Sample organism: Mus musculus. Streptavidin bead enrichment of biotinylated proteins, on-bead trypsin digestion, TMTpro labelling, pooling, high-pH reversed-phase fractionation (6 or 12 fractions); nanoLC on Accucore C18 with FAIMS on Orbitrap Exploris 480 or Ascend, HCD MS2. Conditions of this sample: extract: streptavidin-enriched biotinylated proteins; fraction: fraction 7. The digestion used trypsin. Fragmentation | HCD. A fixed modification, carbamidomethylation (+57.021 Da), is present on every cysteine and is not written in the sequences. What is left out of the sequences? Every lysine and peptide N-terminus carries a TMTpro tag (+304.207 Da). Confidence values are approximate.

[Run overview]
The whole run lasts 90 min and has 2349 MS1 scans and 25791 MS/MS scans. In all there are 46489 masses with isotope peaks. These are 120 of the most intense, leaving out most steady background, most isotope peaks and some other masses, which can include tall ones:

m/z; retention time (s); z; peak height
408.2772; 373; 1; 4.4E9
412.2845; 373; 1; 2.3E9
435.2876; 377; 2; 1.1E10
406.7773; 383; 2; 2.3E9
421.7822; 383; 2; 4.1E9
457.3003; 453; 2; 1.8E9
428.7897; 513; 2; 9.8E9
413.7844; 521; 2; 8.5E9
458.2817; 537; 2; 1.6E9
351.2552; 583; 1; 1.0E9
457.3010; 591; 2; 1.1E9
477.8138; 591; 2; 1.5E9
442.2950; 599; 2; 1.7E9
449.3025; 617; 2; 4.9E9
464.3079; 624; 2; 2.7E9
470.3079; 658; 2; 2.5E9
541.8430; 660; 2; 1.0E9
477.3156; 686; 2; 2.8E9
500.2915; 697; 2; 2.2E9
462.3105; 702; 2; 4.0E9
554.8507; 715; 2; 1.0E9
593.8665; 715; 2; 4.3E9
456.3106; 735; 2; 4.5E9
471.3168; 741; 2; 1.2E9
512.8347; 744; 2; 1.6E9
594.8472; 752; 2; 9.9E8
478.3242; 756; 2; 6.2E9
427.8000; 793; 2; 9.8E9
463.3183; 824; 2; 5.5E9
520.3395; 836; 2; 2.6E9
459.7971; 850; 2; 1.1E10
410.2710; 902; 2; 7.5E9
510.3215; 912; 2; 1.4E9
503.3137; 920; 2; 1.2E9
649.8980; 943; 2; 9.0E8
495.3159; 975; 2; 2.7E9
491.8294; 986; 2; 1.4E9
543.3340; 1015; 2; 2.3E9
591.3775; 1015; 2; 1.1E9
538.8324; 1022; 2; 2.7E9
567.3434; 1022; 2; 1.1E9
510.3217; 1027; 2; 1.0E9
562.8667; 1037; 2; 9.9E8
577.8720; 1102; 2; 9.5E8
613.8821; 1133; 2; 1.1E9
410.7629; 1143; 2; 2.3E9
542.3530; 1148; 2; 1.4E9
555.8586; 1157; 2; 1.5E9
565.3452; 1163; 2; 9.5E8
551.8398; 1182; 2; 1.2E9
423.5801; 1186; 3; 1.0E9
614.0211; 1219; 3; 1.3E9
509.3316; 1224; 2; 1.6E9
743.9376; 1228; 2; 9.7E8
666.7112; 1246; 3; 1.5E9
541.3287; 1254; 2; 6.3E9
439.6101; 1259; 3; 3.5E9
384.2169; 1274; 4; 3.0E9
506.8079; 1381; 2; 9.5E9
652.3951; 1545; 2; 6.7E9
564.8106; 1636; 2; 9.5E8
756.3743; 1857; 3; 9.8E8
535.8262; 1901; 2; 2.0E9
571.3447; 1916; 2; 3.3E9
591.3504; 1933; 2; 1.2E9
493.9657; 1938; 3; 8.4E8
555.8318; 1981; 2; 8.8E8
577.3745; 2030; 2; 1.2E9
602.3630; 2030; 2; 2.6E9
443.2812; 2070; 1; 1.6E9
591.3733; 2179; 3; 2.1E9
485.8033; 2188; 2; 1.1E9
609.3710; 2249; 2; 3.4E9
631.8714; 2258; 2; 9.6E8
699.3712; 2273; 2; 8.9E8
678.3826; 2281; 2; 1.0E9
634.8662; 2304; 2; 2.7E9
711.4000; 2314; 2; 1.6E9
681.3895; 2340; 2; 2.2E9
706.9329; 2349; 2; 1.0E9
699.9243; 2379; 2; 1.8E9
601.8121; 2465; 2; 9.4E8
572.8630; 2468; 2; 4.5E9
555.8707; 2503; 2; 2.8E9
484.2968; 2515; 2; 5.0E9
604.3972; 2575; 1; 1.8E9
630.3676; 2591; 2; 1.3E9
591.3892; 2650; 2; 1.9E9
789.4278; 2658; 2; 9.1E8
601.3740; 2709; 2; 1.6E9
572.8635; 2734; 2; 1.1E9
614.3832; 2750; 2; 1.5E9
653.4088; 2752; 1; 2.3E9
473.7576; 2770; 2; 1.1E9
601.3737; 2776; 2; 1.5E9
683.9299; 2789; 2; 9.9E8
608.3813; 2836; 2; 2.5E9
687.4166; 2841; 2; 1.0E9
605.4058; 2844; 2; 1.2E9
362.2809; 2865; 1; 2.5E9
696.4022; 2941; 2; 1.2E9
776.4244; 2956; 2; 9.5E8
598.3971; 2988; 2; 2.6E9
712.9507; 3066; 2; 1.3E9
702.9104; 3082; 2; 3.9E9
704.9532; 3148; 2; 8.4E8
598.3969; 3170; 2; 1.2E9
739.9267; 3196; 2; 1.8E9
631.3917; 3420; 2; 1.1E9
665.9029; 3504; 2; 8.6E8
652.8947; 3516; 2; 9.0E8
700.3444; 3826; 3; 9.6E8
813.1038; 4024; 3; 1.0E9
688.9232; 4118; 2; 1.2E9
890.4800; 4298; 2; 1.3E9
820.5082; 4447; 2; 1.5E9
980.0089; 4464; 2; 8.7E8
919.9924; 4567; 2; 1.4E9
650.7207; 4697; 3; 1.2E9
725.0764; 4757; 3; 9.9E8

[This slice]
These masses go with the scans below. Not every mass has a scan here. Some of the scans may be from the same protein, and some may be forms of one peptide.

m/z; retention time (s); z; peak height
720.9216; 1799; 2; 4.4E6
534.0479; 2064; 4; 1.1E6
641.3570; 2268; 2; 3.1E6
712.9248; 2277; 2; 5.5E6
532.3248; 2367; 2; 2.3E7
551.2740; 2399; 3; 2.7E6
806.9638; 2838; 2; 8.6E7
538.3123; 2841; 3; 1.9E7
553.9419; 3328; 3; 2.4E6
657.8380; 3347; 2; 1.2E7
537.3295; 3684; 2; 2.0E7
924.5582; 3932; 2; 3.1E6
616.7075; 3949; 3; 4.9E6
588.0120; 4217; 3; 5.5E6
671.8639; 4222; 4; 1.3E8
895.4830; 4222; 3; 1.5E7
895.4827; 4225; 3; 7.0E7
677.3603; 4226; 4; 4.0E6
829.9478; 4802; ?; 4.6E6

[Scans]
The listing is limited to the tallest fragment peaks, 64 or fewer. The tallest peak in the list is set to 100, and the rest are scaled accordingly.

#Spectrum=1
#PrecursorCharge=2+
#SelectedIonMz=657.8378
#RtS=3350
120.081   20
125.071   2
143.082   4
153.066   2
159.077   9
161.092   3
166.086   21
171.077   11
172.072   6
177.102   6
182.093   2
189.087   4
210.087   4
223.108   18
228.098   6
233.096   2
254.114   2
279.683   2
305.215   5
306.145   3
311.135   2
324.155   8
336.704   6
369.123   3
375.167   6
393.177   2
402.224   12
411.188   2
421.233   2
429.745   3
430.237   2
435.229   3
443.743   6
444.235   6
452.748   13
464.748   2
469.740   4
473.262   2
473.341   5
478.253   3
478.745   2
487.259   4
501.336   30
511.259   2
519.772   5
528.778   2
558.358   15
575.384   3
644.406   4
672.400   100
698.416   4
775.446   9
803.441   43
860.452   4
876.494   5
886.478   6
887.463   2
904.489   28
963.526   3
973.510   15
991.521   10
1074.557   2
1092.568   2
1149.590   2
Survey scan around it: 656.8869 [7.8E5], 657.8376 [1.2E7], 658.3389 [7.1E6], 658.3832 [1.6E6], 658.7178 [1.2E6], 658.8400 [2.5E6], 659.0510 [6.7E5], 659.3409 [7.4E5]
Likeliest peptide: PVGNMTSTGF 0.99
Protein: FRY like transcription coactivator (Fryl, F8VQ05)
Peaks accounted for: y1 at 166.086, y2 at 223.108, y3 at 324.155, y4 at 411.188, b2 at 501.336, b3 at 558.358, b4 at 672.400, b5 at 803.441, b6 at 904.489, b7 at 991.521, b8 at 1092.568, b9 at 1149.590, y3-H2O at 306.145, y4-H2O at 393.177, b6-H2O at 886.478, b6-NH3 at 887.463, b7-H2O at 973.510, b8-H2O at 1074.557, a2 at 473.341, a4 at 644.406, a5 at 775.446, a6 at 876.494, a7 at 963.526, internal TG at 159.077, internal TS-CO at 161.092, internal TS-H2O at 171.077, internal GN at 172.072, internal TS at 189.087, internal MT at 233.096, immonium F at 120.081, tag ion at 305.215

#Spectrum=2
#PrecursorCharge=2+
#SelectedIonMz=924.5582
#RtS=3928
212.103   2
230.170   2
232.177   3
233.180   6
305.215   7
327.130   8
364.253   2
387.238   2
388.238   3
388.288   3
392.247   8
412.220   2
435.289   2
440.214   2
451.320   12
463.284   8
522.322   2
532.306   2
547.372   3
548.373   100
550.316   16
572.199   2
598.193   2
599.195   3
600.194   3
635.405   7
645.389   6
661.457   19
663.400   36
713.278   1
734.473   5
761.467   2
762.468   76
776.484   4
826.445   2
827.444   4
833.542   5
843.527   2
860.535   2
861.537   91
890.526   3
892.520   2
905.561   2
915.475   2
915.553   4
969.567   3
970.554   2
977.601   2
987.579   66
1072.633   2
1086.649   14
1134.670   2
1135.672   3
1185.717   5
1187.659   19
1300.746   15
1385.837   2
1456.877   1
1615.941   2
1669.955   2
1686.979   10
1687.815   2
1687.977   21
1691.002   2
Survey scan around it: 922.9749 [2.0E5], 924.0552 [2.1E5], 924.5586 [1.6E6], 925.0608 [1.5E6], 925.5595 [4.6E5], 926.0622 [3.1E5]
Likeliest peptide: SASLVVPNDIPK 0.99
Protein: FRY like transcription coactivator (Fryl, F8VQ05)
Peaks accounted for: y1 at 451.320, y2 at 548.373, y3 at 661.457, y4 at 776.484, y5 at 890.526, y6 at 987.579, y7 at 1086.649, y8 at 1185.717, y10 at 1385.837, y11 at 1456.877, b1 at 392.247, b2 at 463.284, b3 at 550.316, b4 at 663.400, b5 at 762.468, b6 at 861.537, b8 at 1072.633, b9 at 1187.659, b10 at 1300.746, y6-H2O at 969.567, y6-NH3 at 970.554, b3-H2O at 532.306, b4-H2O at 645.389, b6-H2O at 843.527, a1 at 364.253, a2 at 435.289, a3 at 522.322, a4 at 635.405, a5 at 734.473, a6 at 833.542, parent-H2O(2+) at 915.553, internal PN at 212.103, internal PND at 327.130, internal PNDI at 440.214, tag ion at 305.215

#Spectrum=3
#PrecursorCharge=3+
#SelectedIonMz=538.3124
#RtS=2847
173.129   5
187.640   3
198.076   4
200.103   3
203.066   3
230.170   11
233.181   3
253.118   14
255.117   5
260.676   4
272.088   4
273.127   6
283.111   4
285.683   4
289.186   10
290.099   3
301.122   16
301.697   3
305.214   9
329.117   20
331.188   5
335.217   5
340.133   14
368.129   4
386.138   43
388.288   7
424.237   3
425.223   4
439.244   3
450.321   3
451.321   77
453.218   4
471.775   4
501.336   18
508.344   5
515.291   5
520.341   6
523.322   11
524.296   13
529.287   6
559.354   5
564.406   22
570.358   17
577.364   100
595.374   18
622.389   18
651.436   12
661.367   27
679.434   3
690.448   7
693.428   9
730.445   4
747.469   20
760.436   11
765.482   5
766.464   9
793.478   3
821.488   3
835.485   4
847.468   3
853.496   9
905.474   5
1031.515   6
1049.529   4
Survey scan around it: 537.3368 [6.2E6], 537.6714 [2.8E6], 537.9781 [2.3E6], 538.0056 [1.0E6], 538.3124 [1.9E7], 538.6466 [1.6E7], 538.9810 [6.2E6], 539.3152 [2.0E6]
Likeliest peptide: PVCVSDSLK 0.99
Protein: 1-phosphatidylinositol 4,5-bisphosphate phosphodiesterase beta-1 (Plcb1, Q9Z1B3)
Peaks accounted for: y1 at 451.321, y2 at 564.406, y3 at 651.436, y4 at 766.464, y5 at 853.496, b2 at 501.336, b3 at 661.367, b4 at 760.436, b5 at 847.468, b7 at 1049.529, y5-H2O at 835.485, b7-H2O at 1031.515, internal SDS-H2O at 272.088, internal SDS at 290.099, tag ion at 305.214

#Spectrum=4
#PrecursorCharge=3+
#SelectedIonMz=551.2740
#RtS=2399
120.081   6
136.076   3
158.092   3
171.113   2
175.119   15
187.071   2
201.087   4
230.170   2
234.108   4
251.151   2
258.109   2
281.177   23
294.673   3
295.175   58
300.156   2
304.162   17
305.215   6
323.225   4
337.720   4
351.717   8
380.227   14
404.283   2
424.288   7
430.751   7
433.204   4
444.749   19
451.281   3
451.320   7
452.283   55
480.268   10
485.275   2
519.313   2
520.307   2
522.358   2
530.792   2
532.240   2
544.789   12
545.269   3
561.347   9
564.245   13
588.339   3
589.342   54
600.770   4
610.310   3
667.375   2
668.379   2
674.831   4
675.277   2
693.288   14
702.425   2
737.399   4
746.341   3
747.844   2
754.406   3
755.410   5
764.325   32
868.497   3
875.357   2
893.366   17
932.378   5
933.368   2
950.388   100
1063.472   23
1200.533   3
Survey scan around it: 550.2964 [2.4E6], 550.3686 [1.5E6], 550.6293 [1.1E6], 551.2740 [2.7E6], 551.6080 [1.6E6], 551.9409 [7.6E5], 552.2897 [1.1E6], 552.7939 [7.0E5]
Likeliest peptide: FHLGEAEMEER 0.99
Protein: LanC-like protein 2 (Lancl2, Q9JJK2)
Peaks accounted for: y1 at 175.119, y2 at 304.162, y3 at 433.204, y4 at 564.245, y5 at 693.288, y6 at 764.325, y7 at 893.366, y8 at 950.388, y9 at 1063.472, y9(2+) at 532.240, y10 at 1200.533, y10(2+) at 600.770, b1 at 452.283, b2 at 589.342, b2(2+) at 295.175, b3 at 702.425, b3(2+) at 351.717, b4(2+) at 380.227, b5(2+) at 444.749, b6(2+) at 480.268, b7(2+) at 544.789, b8(2+) at 610.310, b9(2+) at 674.831, y1-NH3 at 158.092, y5-H2O at 675.277, y7-H2O at 875.357, y8-H2O at 932.378, y8-NH3 at 933.368, a1 at 424.288, a2 at 561.347, parent-H2O(3+) at 545.269, internal LG at 171.113, internal GE at 187.071, internal EA at 201.087, internal HL at 251.151, internal GEA at 258.109, internal LGE at 300.156, immonium F at 120.081, tag ion at 305.215

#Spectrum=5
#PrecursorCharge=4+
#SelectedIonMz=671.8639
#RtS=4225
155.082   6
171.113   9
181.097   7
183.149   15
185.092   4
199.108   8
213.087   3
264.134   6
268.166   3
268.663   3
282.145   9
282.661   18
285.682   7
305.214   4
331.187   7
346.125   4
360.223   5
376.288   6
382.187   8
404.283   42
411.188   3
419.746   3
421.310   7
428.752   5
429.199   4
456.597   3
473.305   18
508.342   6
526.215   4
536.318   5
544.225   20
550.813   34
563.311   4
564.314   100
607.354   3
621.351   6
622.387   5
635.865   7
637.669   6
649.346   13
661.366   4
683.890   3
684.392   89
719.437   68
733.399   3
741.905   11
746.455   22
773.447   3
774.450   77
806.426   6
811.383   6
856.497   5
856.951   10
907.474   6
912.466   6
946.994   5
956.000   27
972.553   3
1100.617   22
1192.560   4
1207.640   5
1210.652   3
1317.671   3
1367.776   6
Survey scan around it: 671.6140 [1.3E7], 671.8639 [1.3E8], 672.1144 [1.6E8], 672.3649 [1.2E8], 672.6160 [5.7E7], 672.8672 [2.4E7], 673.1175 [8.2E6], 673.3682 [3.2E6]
Likeliest peptide: VCPLPTTEDPGLPFHPNGK 0.99
Protein: LanC-like protein 2 (Lancl2, Q9JJK2)
Peaks accounted for: y2 at 508.342, y3 at 622.387, y4 at 719.437, y4(2+) at 360.223, y5 at 856.497, y5(2+) at 428.752, y7 at 1100.617, y7(2+) at 550.813, y8(2+) at 607.354, y9(2+) at 635.865, y10 at 1367.776, y10(2+) at 684.392, y10(3+) at 456.597, y11(2+) at 741.905, y12(2+) at 806.426, y13(2+) at 856.951, y14(2+) at 907.474, y15(2+) at 956.000, y15(3+) at 637.669, b1 at 404.283, b2 at 564.314, b3 at 661.366, b4 at 774.450, b6 at 972.553, b9 at 1317.671, y11-NH3(2+) at 733.399, y15-H2O(2+) at 946.994, a1 at 376.288, a2 at 536.318, a4 at 746.455, internal PG at 155.082, internal GL at 171.113, internal PT-H2O at 181.097, internal DP-CO at 185.092, internal PT at 199.108, internal DP at 213.087, internal PGL at 268.166, internal TED at 346.125, internal PFH at 382.187, internal PTTE at 429.199, internal PTTED at 544.225, internal PGLPFH at 649.346, tag ion at 305.214

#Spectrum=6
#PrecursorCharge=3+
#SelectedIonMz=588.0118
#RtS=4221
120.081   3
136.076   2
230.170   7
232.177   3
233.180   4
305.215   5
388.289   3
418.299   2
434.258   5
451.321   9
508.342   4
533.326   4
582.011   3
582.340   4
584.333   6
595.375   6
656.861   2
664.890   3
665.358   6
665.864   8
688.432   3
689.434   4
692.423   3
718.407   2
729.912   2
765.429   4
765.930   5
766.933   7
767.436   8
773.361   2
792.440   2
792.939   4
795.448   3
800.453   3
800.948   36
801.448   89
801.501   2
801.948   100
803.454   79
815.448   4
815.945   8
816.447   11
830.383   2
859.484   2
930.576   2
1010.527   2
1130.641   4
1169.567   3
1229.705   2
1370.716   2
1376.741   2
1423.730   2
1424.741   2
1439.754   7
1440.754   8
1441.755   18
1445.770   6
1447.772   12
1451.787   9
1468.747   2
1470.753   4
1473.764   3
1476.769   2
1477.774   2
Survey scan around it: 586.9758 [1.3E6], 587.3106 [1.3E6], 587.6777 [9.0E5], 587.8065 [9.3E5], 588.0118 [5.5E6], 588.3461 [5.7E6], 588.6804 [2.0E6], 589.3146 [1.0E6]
Likeliest peptide: EVVSAIIESGK with a sodium ion in place of a proton (+21.982 Da) (unlocalised) 0.40
Protein: LanC-like protein 2 (Lancl2, Q9JJK2), if the peptide is right
Peaks accounted for: y1 at 451.321, y2 at 508.342, y3 at 595.375, y5 at 859.484, y8 at 1130.641, y9 at 1229.705, y10(2+) at 664.890, b1 at 434.258, b2 at 533.326, parent-H2O(3+) at 582.011, parent-NH3(3+) at 582.340, tag ion at 305.215

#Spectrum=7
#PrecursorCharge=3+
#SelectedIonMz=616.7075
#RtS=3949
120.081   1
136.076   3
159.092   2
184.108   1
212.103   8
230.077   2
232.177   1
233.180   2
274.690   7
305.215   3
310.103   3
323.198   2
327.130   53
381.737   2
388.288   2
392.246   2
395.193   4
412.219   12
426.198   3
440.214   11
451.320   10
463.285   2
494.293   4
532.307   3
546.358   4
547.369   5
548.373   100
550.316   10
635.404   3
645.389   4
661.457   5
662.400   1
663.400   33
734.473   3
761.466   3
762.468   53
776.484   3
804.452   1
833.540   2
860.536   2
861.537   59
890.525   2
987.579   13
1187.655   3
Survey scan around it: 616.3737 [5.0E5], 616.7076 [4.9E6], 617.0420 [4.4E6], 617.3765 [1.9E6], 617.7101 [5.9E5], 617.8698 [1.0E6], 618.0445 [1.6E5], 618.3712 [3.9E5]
Same neutral mass as scan 2, at another charge and at about the same time. Shared peaks include scan 2's b6, b9, y1, y2, y3, y4, y5 and y6.
Likeliest peptide: SASLVVPNDIPK 0.99
Protein: FRY like transcription coactivator (Fryl, F8VQ05)
Peaks accounted for: y1 at 451.320, y2 at 548.373, y2(2+) at 274.690, y3 at 661.457, y4 at 776.484, y5 at 890.525, y6 at 987.579, y6(2+) at 494.293, b1 at 392.246, b2 at 463.285, b3 at 550.316, b4 at 663.400, b5 at 762.468, b6 at 861.537, b9 at 1187.655, b3-H2O at 532.307, b4-H2O at 645.389, a4 at 635.404, a5 at 734.473, a6 at 833.540, internal PN-CO at 184.108, internal PN at 212.103, internal ND at 230.077, internal PND at 327.130, internal VPND at 426.198, internal PNDI at 440.214, tag ion at 305.215

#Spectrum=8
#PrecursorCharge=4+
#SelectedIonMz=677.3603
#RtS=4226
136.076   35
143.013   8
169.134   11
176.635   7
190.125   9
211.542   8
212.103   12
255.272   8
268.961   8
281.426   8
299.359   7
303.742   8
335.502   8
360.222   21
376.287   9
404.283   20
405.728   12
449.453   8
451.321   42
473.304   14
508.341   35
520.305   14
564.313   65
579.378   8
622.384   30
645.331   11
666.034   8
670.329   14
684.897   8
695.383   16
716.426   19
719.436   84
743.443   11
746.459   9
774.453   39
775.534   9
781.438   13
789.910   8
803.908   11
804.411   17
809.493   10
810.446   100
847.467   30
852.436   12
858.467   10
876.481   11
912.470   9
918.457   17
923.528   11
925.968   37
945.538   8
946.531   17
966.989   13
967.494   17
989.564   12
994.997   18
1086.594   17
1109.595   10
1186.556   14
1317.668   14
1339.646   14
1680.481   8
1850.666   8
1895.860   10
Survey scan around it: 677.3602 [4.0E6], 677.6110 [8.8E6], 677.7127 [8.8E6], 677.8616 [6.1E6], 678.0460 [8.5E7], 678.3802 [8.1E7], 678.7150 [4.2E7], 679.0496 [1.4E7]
Against scan 5, the neutral mass is about 21.99 Da heavier. Recurring here: scan 5's b1, b2, b4, y2, y3, y4 and y4(2+). Moved by the same mass, divided by the ion's charge: scan 5's b9 to 1339.646, y14(2+) to 918.457, y15(2+) to 966.989.
Likeliest peptide: VCPLPTTEDPGLPFHPNGK + a sodium ion in place of a proton (+21.982 Da) (site open) 0.90
Protein: LanC-like protein 2 (Lancl2, Q9JJK2)
Peaks accounted for: y1 at 451.321, y2 at 508.341, y3 at 622.384, y4 at 719.436, y4(2+) at 360.222, y14(2+) at 918.457, y15(2+) at 966.989, b1 at 404.283, b2 at 564.313, b4 at 774.453, b9 at 1339.646, a1 at 376.287, a4 at 746.459, y15(2+) iso1 at 967.494

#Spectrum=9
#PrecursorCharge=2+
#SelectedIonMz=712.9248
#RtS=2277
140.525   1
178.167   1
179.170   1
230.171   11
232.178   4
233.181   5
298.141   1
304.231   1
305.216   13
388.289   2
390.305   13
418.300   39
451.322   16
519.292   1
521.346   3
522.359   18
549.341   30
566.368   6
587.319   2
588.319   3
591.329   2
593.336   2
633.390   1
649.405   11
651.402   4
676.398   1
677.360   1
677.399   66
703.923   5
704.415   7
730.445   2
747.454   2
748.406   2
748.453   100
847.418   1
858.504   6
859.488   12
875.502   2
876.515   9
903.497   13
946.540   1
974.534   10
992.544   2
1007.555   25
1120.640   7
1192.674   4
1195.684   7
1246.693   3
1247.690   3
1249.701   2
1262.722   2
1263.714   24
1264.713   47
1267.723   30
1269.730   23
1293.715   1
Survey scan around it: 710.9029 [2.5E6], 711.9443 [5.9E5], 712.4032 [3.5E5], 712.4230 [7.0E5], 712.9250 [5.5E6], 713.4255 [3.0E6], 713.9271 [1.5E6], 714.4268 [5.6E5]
Likeliest peptide: LMQPEAK 0.99
Protein: LanC-like protein 2 (Lancl2, Q9JJK2)
Peaks accounted for: y1 at 451.322, y2 at 522.359, y3 at 651.402, y4 at 748.453, y5 at 876.515, y6 at 1007.555, b1 at 418.300, b2 at 549.341, b3 at 677.399, b5 at 903.497, b6 at 974.534, y3-H2O at 633.390, y4-H2O at 730.445, y5-H2O at 858.504, y5-NH3 at 859.488, a1 at 390.305, a2 at 521.346, a3 at 649.405, a5 at 875.502, a6 at 946.540, parent-H2O(2+) at 703.923, parent-NH3(2+) at 704.415, internal PEA at 298.141, tag ion at 305.216

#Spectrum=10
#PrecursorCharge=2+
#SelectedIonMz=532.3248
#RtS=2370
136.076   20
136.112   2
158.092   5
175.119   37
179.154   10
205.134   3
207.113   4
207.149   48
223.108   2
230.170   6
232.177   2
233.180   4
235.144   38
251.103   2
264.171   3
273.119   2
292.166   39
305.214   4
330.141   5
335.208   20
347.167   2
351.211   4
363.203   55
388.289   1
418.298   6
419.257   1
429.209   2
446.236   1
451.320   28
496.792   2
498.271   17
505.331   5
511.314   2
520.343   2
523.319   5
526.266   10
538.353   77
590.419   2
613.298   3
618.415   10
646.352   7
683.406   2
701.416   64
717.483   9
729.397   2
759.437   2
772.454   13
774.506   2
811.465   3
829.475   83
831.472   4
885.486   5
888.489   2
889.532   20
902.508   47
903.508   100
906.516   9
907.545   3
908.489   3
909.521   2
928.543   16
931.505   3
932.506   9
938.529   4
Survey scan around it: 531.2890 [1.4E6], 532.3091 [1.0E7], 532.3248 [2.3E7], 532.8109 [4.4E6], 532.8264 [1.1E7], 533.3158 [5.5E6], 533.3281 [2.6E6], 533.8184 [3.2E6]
Likeliest peptide: LSLVGDR 0.90
Protein: FRY like transcription coactivator (Fryl, F8VQ05)
Peaks accounted for: y1 at 175.119, y3 at 347.167, y4 at 446.236, y6 at 646.352, b1 at 418.298, b2 at 505.331, b3 at 618.415, b4 at 717.483, b5 at 774.506, b6 at 889.532, y1-NH3 at 158.092, y2-NH3 at 273.119, y3-NH3 at 330.141, y4-NH3 at 429.209, a3 at 590.419, parent-H2O(2+) at 523.319, tag ion at 305.214

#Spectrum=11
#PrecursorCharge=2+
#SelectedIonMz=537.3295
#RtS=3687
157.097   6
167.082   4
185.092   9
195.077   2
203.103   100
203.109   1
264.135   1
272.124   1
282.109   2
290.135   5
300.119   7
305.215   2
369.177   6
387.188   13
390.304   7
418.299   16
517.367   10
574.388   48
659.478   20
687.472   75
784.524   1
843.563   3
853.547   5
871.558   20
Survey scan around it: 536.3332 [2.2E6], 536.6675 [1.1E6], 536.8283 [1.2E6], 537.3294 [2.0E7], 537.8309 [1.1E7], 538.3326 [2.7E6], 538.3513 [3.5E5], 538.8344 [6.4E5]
Likeliest peptide: IVGIPSPS 0.99
Protein: FRY like transcription coactivator (Fryl, F8VQ05)
Peaks accounted for: y2 at 203.103, y3 at 290.135, y4 at 387.188, b1 at 418.299, b2 at 517.367, b3 at 574.388, b4 at 687.472, b5 at 784.524, b6 at 871.558, y2-H2O at 185.092, y3-H2O at 272.124, y4-H2O at 369.177, b6-H2O at 853.547, a1 at 390.304, a4 at 659.478, a6 at 843.563, internal VG at 157.097, tag ion at 305.215

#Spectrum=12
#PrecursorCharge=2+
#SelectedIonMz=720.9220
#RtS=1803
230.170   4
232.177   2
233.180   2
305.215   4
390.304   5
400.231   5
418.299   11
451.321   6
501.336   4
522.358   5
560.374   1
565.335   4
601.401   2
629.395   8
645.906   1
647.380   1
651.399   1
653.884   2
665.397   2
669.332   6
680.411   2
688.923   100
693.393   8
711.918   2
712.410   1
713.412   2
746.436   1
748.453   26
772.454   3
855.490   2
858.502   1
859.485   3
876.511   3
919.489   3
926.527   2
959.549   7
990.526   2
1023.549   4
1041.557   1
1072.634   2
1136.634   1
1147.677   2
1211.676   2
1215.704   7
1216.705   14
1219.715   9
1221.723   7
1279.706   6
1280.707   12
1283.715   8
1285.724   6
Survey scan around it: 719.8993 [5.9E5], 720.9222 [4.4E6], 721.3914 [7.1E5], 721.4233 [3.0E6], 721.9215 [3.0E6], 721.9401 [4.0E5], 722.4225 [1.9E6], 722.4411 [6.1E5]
Against scan 9, this peptide measures about 15.99 Da heavier. Shared peaks include that scan's b1, y1, y2, y3, y4 and y5. Moved by the same mass: that scan's b2 to 565.335, b3 to 693.393, b5 to 919.489, b6 to 990.526, y6 to 1023.549.
Likeliest peptide: LM[Oxidation]QPEAK 0.99
Protein: LanC-like protein 2 (Lancl2, Q9JJK2)
Peaks accounted for: y1 at 451.321, y2 at 522.358, y3 at 651.399, y4 at 748.453, y5 at 876.511, y6 at 1023.549, b1 at 418.299, b2 at 565.335, b3 at 693.393, b5 at 919.489, b6 at 990.526, y5-H2O at 858.502, y5-NH3 at 859.485, y6-CH4SO at 959.549, b2-CH4SO at 501.336, b3-CH4SO at 629.395, b5-CH4SO at 855.490, b6-CH4SO at 926.527, a1 at 390.304, a3 at 665.397, parent-CH4SO(2+) at 688.923, parent-H2O(2+) at 711.918, parent-NH3(2+) at 712.410, tag ion at 305.215

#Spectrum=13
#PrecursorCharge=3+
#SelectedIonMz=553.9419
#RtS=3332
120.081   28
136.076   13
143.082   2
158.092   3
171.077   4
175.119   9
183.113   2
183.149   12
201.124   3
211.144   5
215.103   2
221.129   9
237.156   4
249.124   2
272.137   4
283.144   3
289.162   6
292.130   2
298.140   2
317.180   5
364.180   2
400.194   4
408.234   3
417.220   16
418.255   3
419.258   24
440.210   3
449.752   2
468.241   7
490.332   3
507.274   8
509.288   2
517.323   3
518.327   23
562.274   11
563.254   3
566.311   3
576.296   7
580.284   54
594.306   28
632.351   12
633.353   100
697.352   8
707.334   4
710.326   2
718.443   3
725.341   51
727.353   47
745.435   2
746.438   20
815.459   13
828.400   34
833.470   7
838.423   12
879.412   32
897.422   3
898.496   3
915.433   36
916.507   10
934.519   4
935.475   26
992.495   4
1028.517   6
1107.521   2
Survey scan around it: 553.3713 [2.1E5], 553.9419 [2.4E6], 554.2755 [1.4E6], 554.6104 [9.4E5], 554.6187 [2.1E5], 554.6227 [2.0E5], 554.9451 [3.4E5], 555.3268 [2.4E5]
Likeliest peptide: SDSMPLYSNWR 0.90; SDSMPLYSWNR 0.10
Protein: FRY like transcription coactivator (Fryl, F8VQ05)
Peaks accounted for under the best match: y1 at 175.119, y4 at 562.274, y6 at 838.423, y7(2+) at 468.241, b2 at 507.274, b3 at 594.306, b4 at 725.341, b6 at 935.475, y1-NH3 at 158.092, b3-H2O at 576.296, b4-H2O at 707.334, a3 at 566.311, a4 at 697.352, immonium Y at 136.076
Further peaks fit a co-eluting peptide: NVDLSTFYQNR, 3+, precursor 554.29. Ions: y2 at 289.162, y3 at 417.220, b2 at 518.327, y4 at 580.284, b3 at 633.353, y5 at 727.353, b4 at 746.438, y6 at 828.400, b5 at 833.470, y7 at 915.433, b6 at 934.519, y8 at 1028.517

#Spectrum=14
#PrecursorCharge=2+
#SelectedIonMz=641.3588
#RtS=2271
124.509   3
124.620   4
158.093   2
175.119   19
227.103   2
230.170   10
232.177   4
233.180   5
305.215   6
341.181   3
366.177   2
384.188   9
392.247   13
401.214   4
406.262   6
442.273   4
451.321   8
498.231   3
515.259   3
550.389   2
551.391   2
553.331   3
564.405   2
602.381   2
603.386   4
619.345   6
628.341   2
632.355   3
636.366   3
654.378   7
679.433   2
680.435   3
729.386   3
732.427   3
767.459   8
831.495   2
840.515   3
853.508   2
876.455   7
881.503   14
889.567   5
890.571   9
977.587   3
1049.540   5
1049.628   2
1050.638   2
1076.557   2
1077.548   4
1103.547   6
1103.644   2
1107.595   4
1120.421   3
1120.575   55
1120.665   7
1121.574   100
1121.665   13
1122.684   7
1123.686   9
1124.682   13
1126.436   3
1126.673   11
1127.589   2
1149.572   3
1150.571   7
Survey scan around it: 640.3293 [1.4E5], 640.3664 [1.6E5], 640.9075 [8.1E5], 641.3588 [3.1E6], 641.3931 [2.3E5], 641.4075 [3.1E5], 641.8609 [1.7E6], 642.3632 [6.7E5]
Likeliest peptide: TFTINPER 0.99
Protein: FRY like transcription coactivator (Fryl, F8VQ05)
Peaks accounted for: y1 at 175.119, y3 at 401.214, y4 at 515.259, y5 at 628.341, y6 at 729.386, y7 at 876.455, b1 at 406.262, b2 at 553.331, b3 at 654.378, b4 at 767.459, b5 at 881.503, b7 at 1107.595, y1-NH3 at 158.093, y3-NH3 at 384.188, y4-NH3 at 498.231, b3-H2O at 636.366, a5 at 853.508, parent-H2O(2+) at 632.355, tag ion at 305.215

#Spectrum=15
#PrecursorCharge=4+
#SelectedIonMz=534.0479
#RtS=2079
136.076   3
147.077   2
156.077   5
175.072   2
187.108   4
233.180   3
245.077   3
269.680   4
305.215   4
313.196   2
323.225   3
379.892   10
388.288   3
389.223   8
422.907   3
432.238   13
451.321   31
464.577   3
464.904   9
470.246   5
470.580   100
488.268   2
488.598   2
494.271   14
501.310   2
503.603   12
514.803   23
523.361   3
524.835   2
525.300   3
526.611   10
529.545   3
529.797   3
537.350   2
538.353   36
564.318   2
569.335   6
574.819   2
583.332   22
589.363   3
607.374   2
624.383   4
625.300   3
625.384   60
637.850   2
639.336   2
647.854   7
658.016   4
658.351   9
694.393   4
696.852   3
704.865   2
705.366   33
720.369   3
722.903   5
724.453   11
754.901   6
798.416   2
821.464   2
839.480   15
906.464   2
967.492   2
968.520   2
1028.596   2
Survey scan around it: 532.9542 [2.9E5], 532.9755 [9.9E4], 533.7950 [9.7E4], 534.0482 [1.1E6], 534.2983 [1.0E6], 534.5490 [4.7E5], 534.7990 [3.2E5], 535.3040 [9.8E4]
Likeliest peptide: RGPLWNHEDVSSK 0.99
Protein: FRY like transcription coactivator (Fryl, F8VQ05)
Peaks accounted for: y1 at 451.321, y2 at 538.353, y2(2+) at 269.680, y3 at 625.384, y3(2+) at 313.196, y4 at 724.453, y5 at 839.480, y6 at 968.520, b6 at 1028.596, b6(2+) at 514.803, b7(2+) at 583.332, b7(3+) at 389.223, b8(2+) at 647.854, b8(3+) at 432.238, b9(2+) at 705.366, b9(3+) at 470.580, b10(2+) at 754.901, b10(3+) at 503.603, b11(2+) at 798.416, y3-H2O at 607.374, y5-H2O at 821.464, b2-NH3 at 501.310, b7-NH3(2+) at 574.819, b8-NH3(2+) at 639.336, b9-NH3(2+) at 696.852, parent-H2O(4+) at 529.545, parent-NH3(4+) at 529.797, internal SS-CO at 147.077, internal SS at 175.072, internal VS at 187.108, internal ED at 245.077, tag ion at 305.215

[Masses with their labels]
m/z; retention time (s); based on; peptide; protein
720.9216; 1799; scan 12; LM[Oxidation]QPEAK; Lancl2
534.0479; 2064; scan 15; RGPLWNHEDVSSK; Fryl
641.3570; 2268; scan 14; TFTINPER; Fryl
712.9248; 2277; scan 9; LMQPEAK; Lancl2
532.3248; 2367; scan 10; LSLVGDR; Fryl
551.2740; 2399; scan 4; FHLGEAEMEER; Lancl2
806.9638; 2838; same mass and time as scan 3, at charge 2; PVCVSDSLK; Plcb1
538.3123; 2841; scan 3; PVCVSDSLK; Plcb1
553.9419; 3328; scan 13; SDSMPLYSNWR; Fryl
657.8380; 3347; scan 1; PVGNMTSTGF; Fryl
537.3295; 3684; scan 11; IVGIPSPS; Fryl
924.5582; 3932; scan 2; SASLVVPNDIPK; Fryl
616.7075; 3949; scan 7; SASLVVPNDIPK; Fryl
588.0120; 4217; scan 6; EVVSAIIESGK + a sodium ion in place of a proton (+21.982 Da) (site open) (only a guess); Lancl2, if the peptide is right
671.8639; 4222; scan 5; VCPLPTTEDPGLPFHPNGK; Lancl2
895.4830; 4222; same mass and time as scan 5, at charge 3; VCPLPTTEDPGLPFHPNGK; Lancl2
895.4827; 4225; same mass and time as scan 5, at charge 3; VCPLPTTEDPGLPFHPNGK; Lancl2
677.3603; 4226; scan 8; VCPLPTTEDPGLPFHPNGK and a sodium ion in place of a proton (+21.982 Da), position not fixed by the fragments; Lancl2
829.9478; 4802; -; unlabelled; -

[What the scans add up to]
- Scans 1, 2, 7, 10, 11, 13, 14 and 15: 7 peptides of FRY like transcription coactivator (Fryl, F8VQ05). These scans cover residues 439-446, 909-916, 1546-1556, 1763-1775, 1945-1951, 2254-2265 and 2998-3007 of its 3007 residues.
- Scans 4, 5, 8, 9 and 12: 3 peptides of LanC-like protein 2 (Lancl2, Q9JJK2). These scans cover residues 11-21, 50-68 and 273-279 of its 450 residues. Scan 6 may belong here too.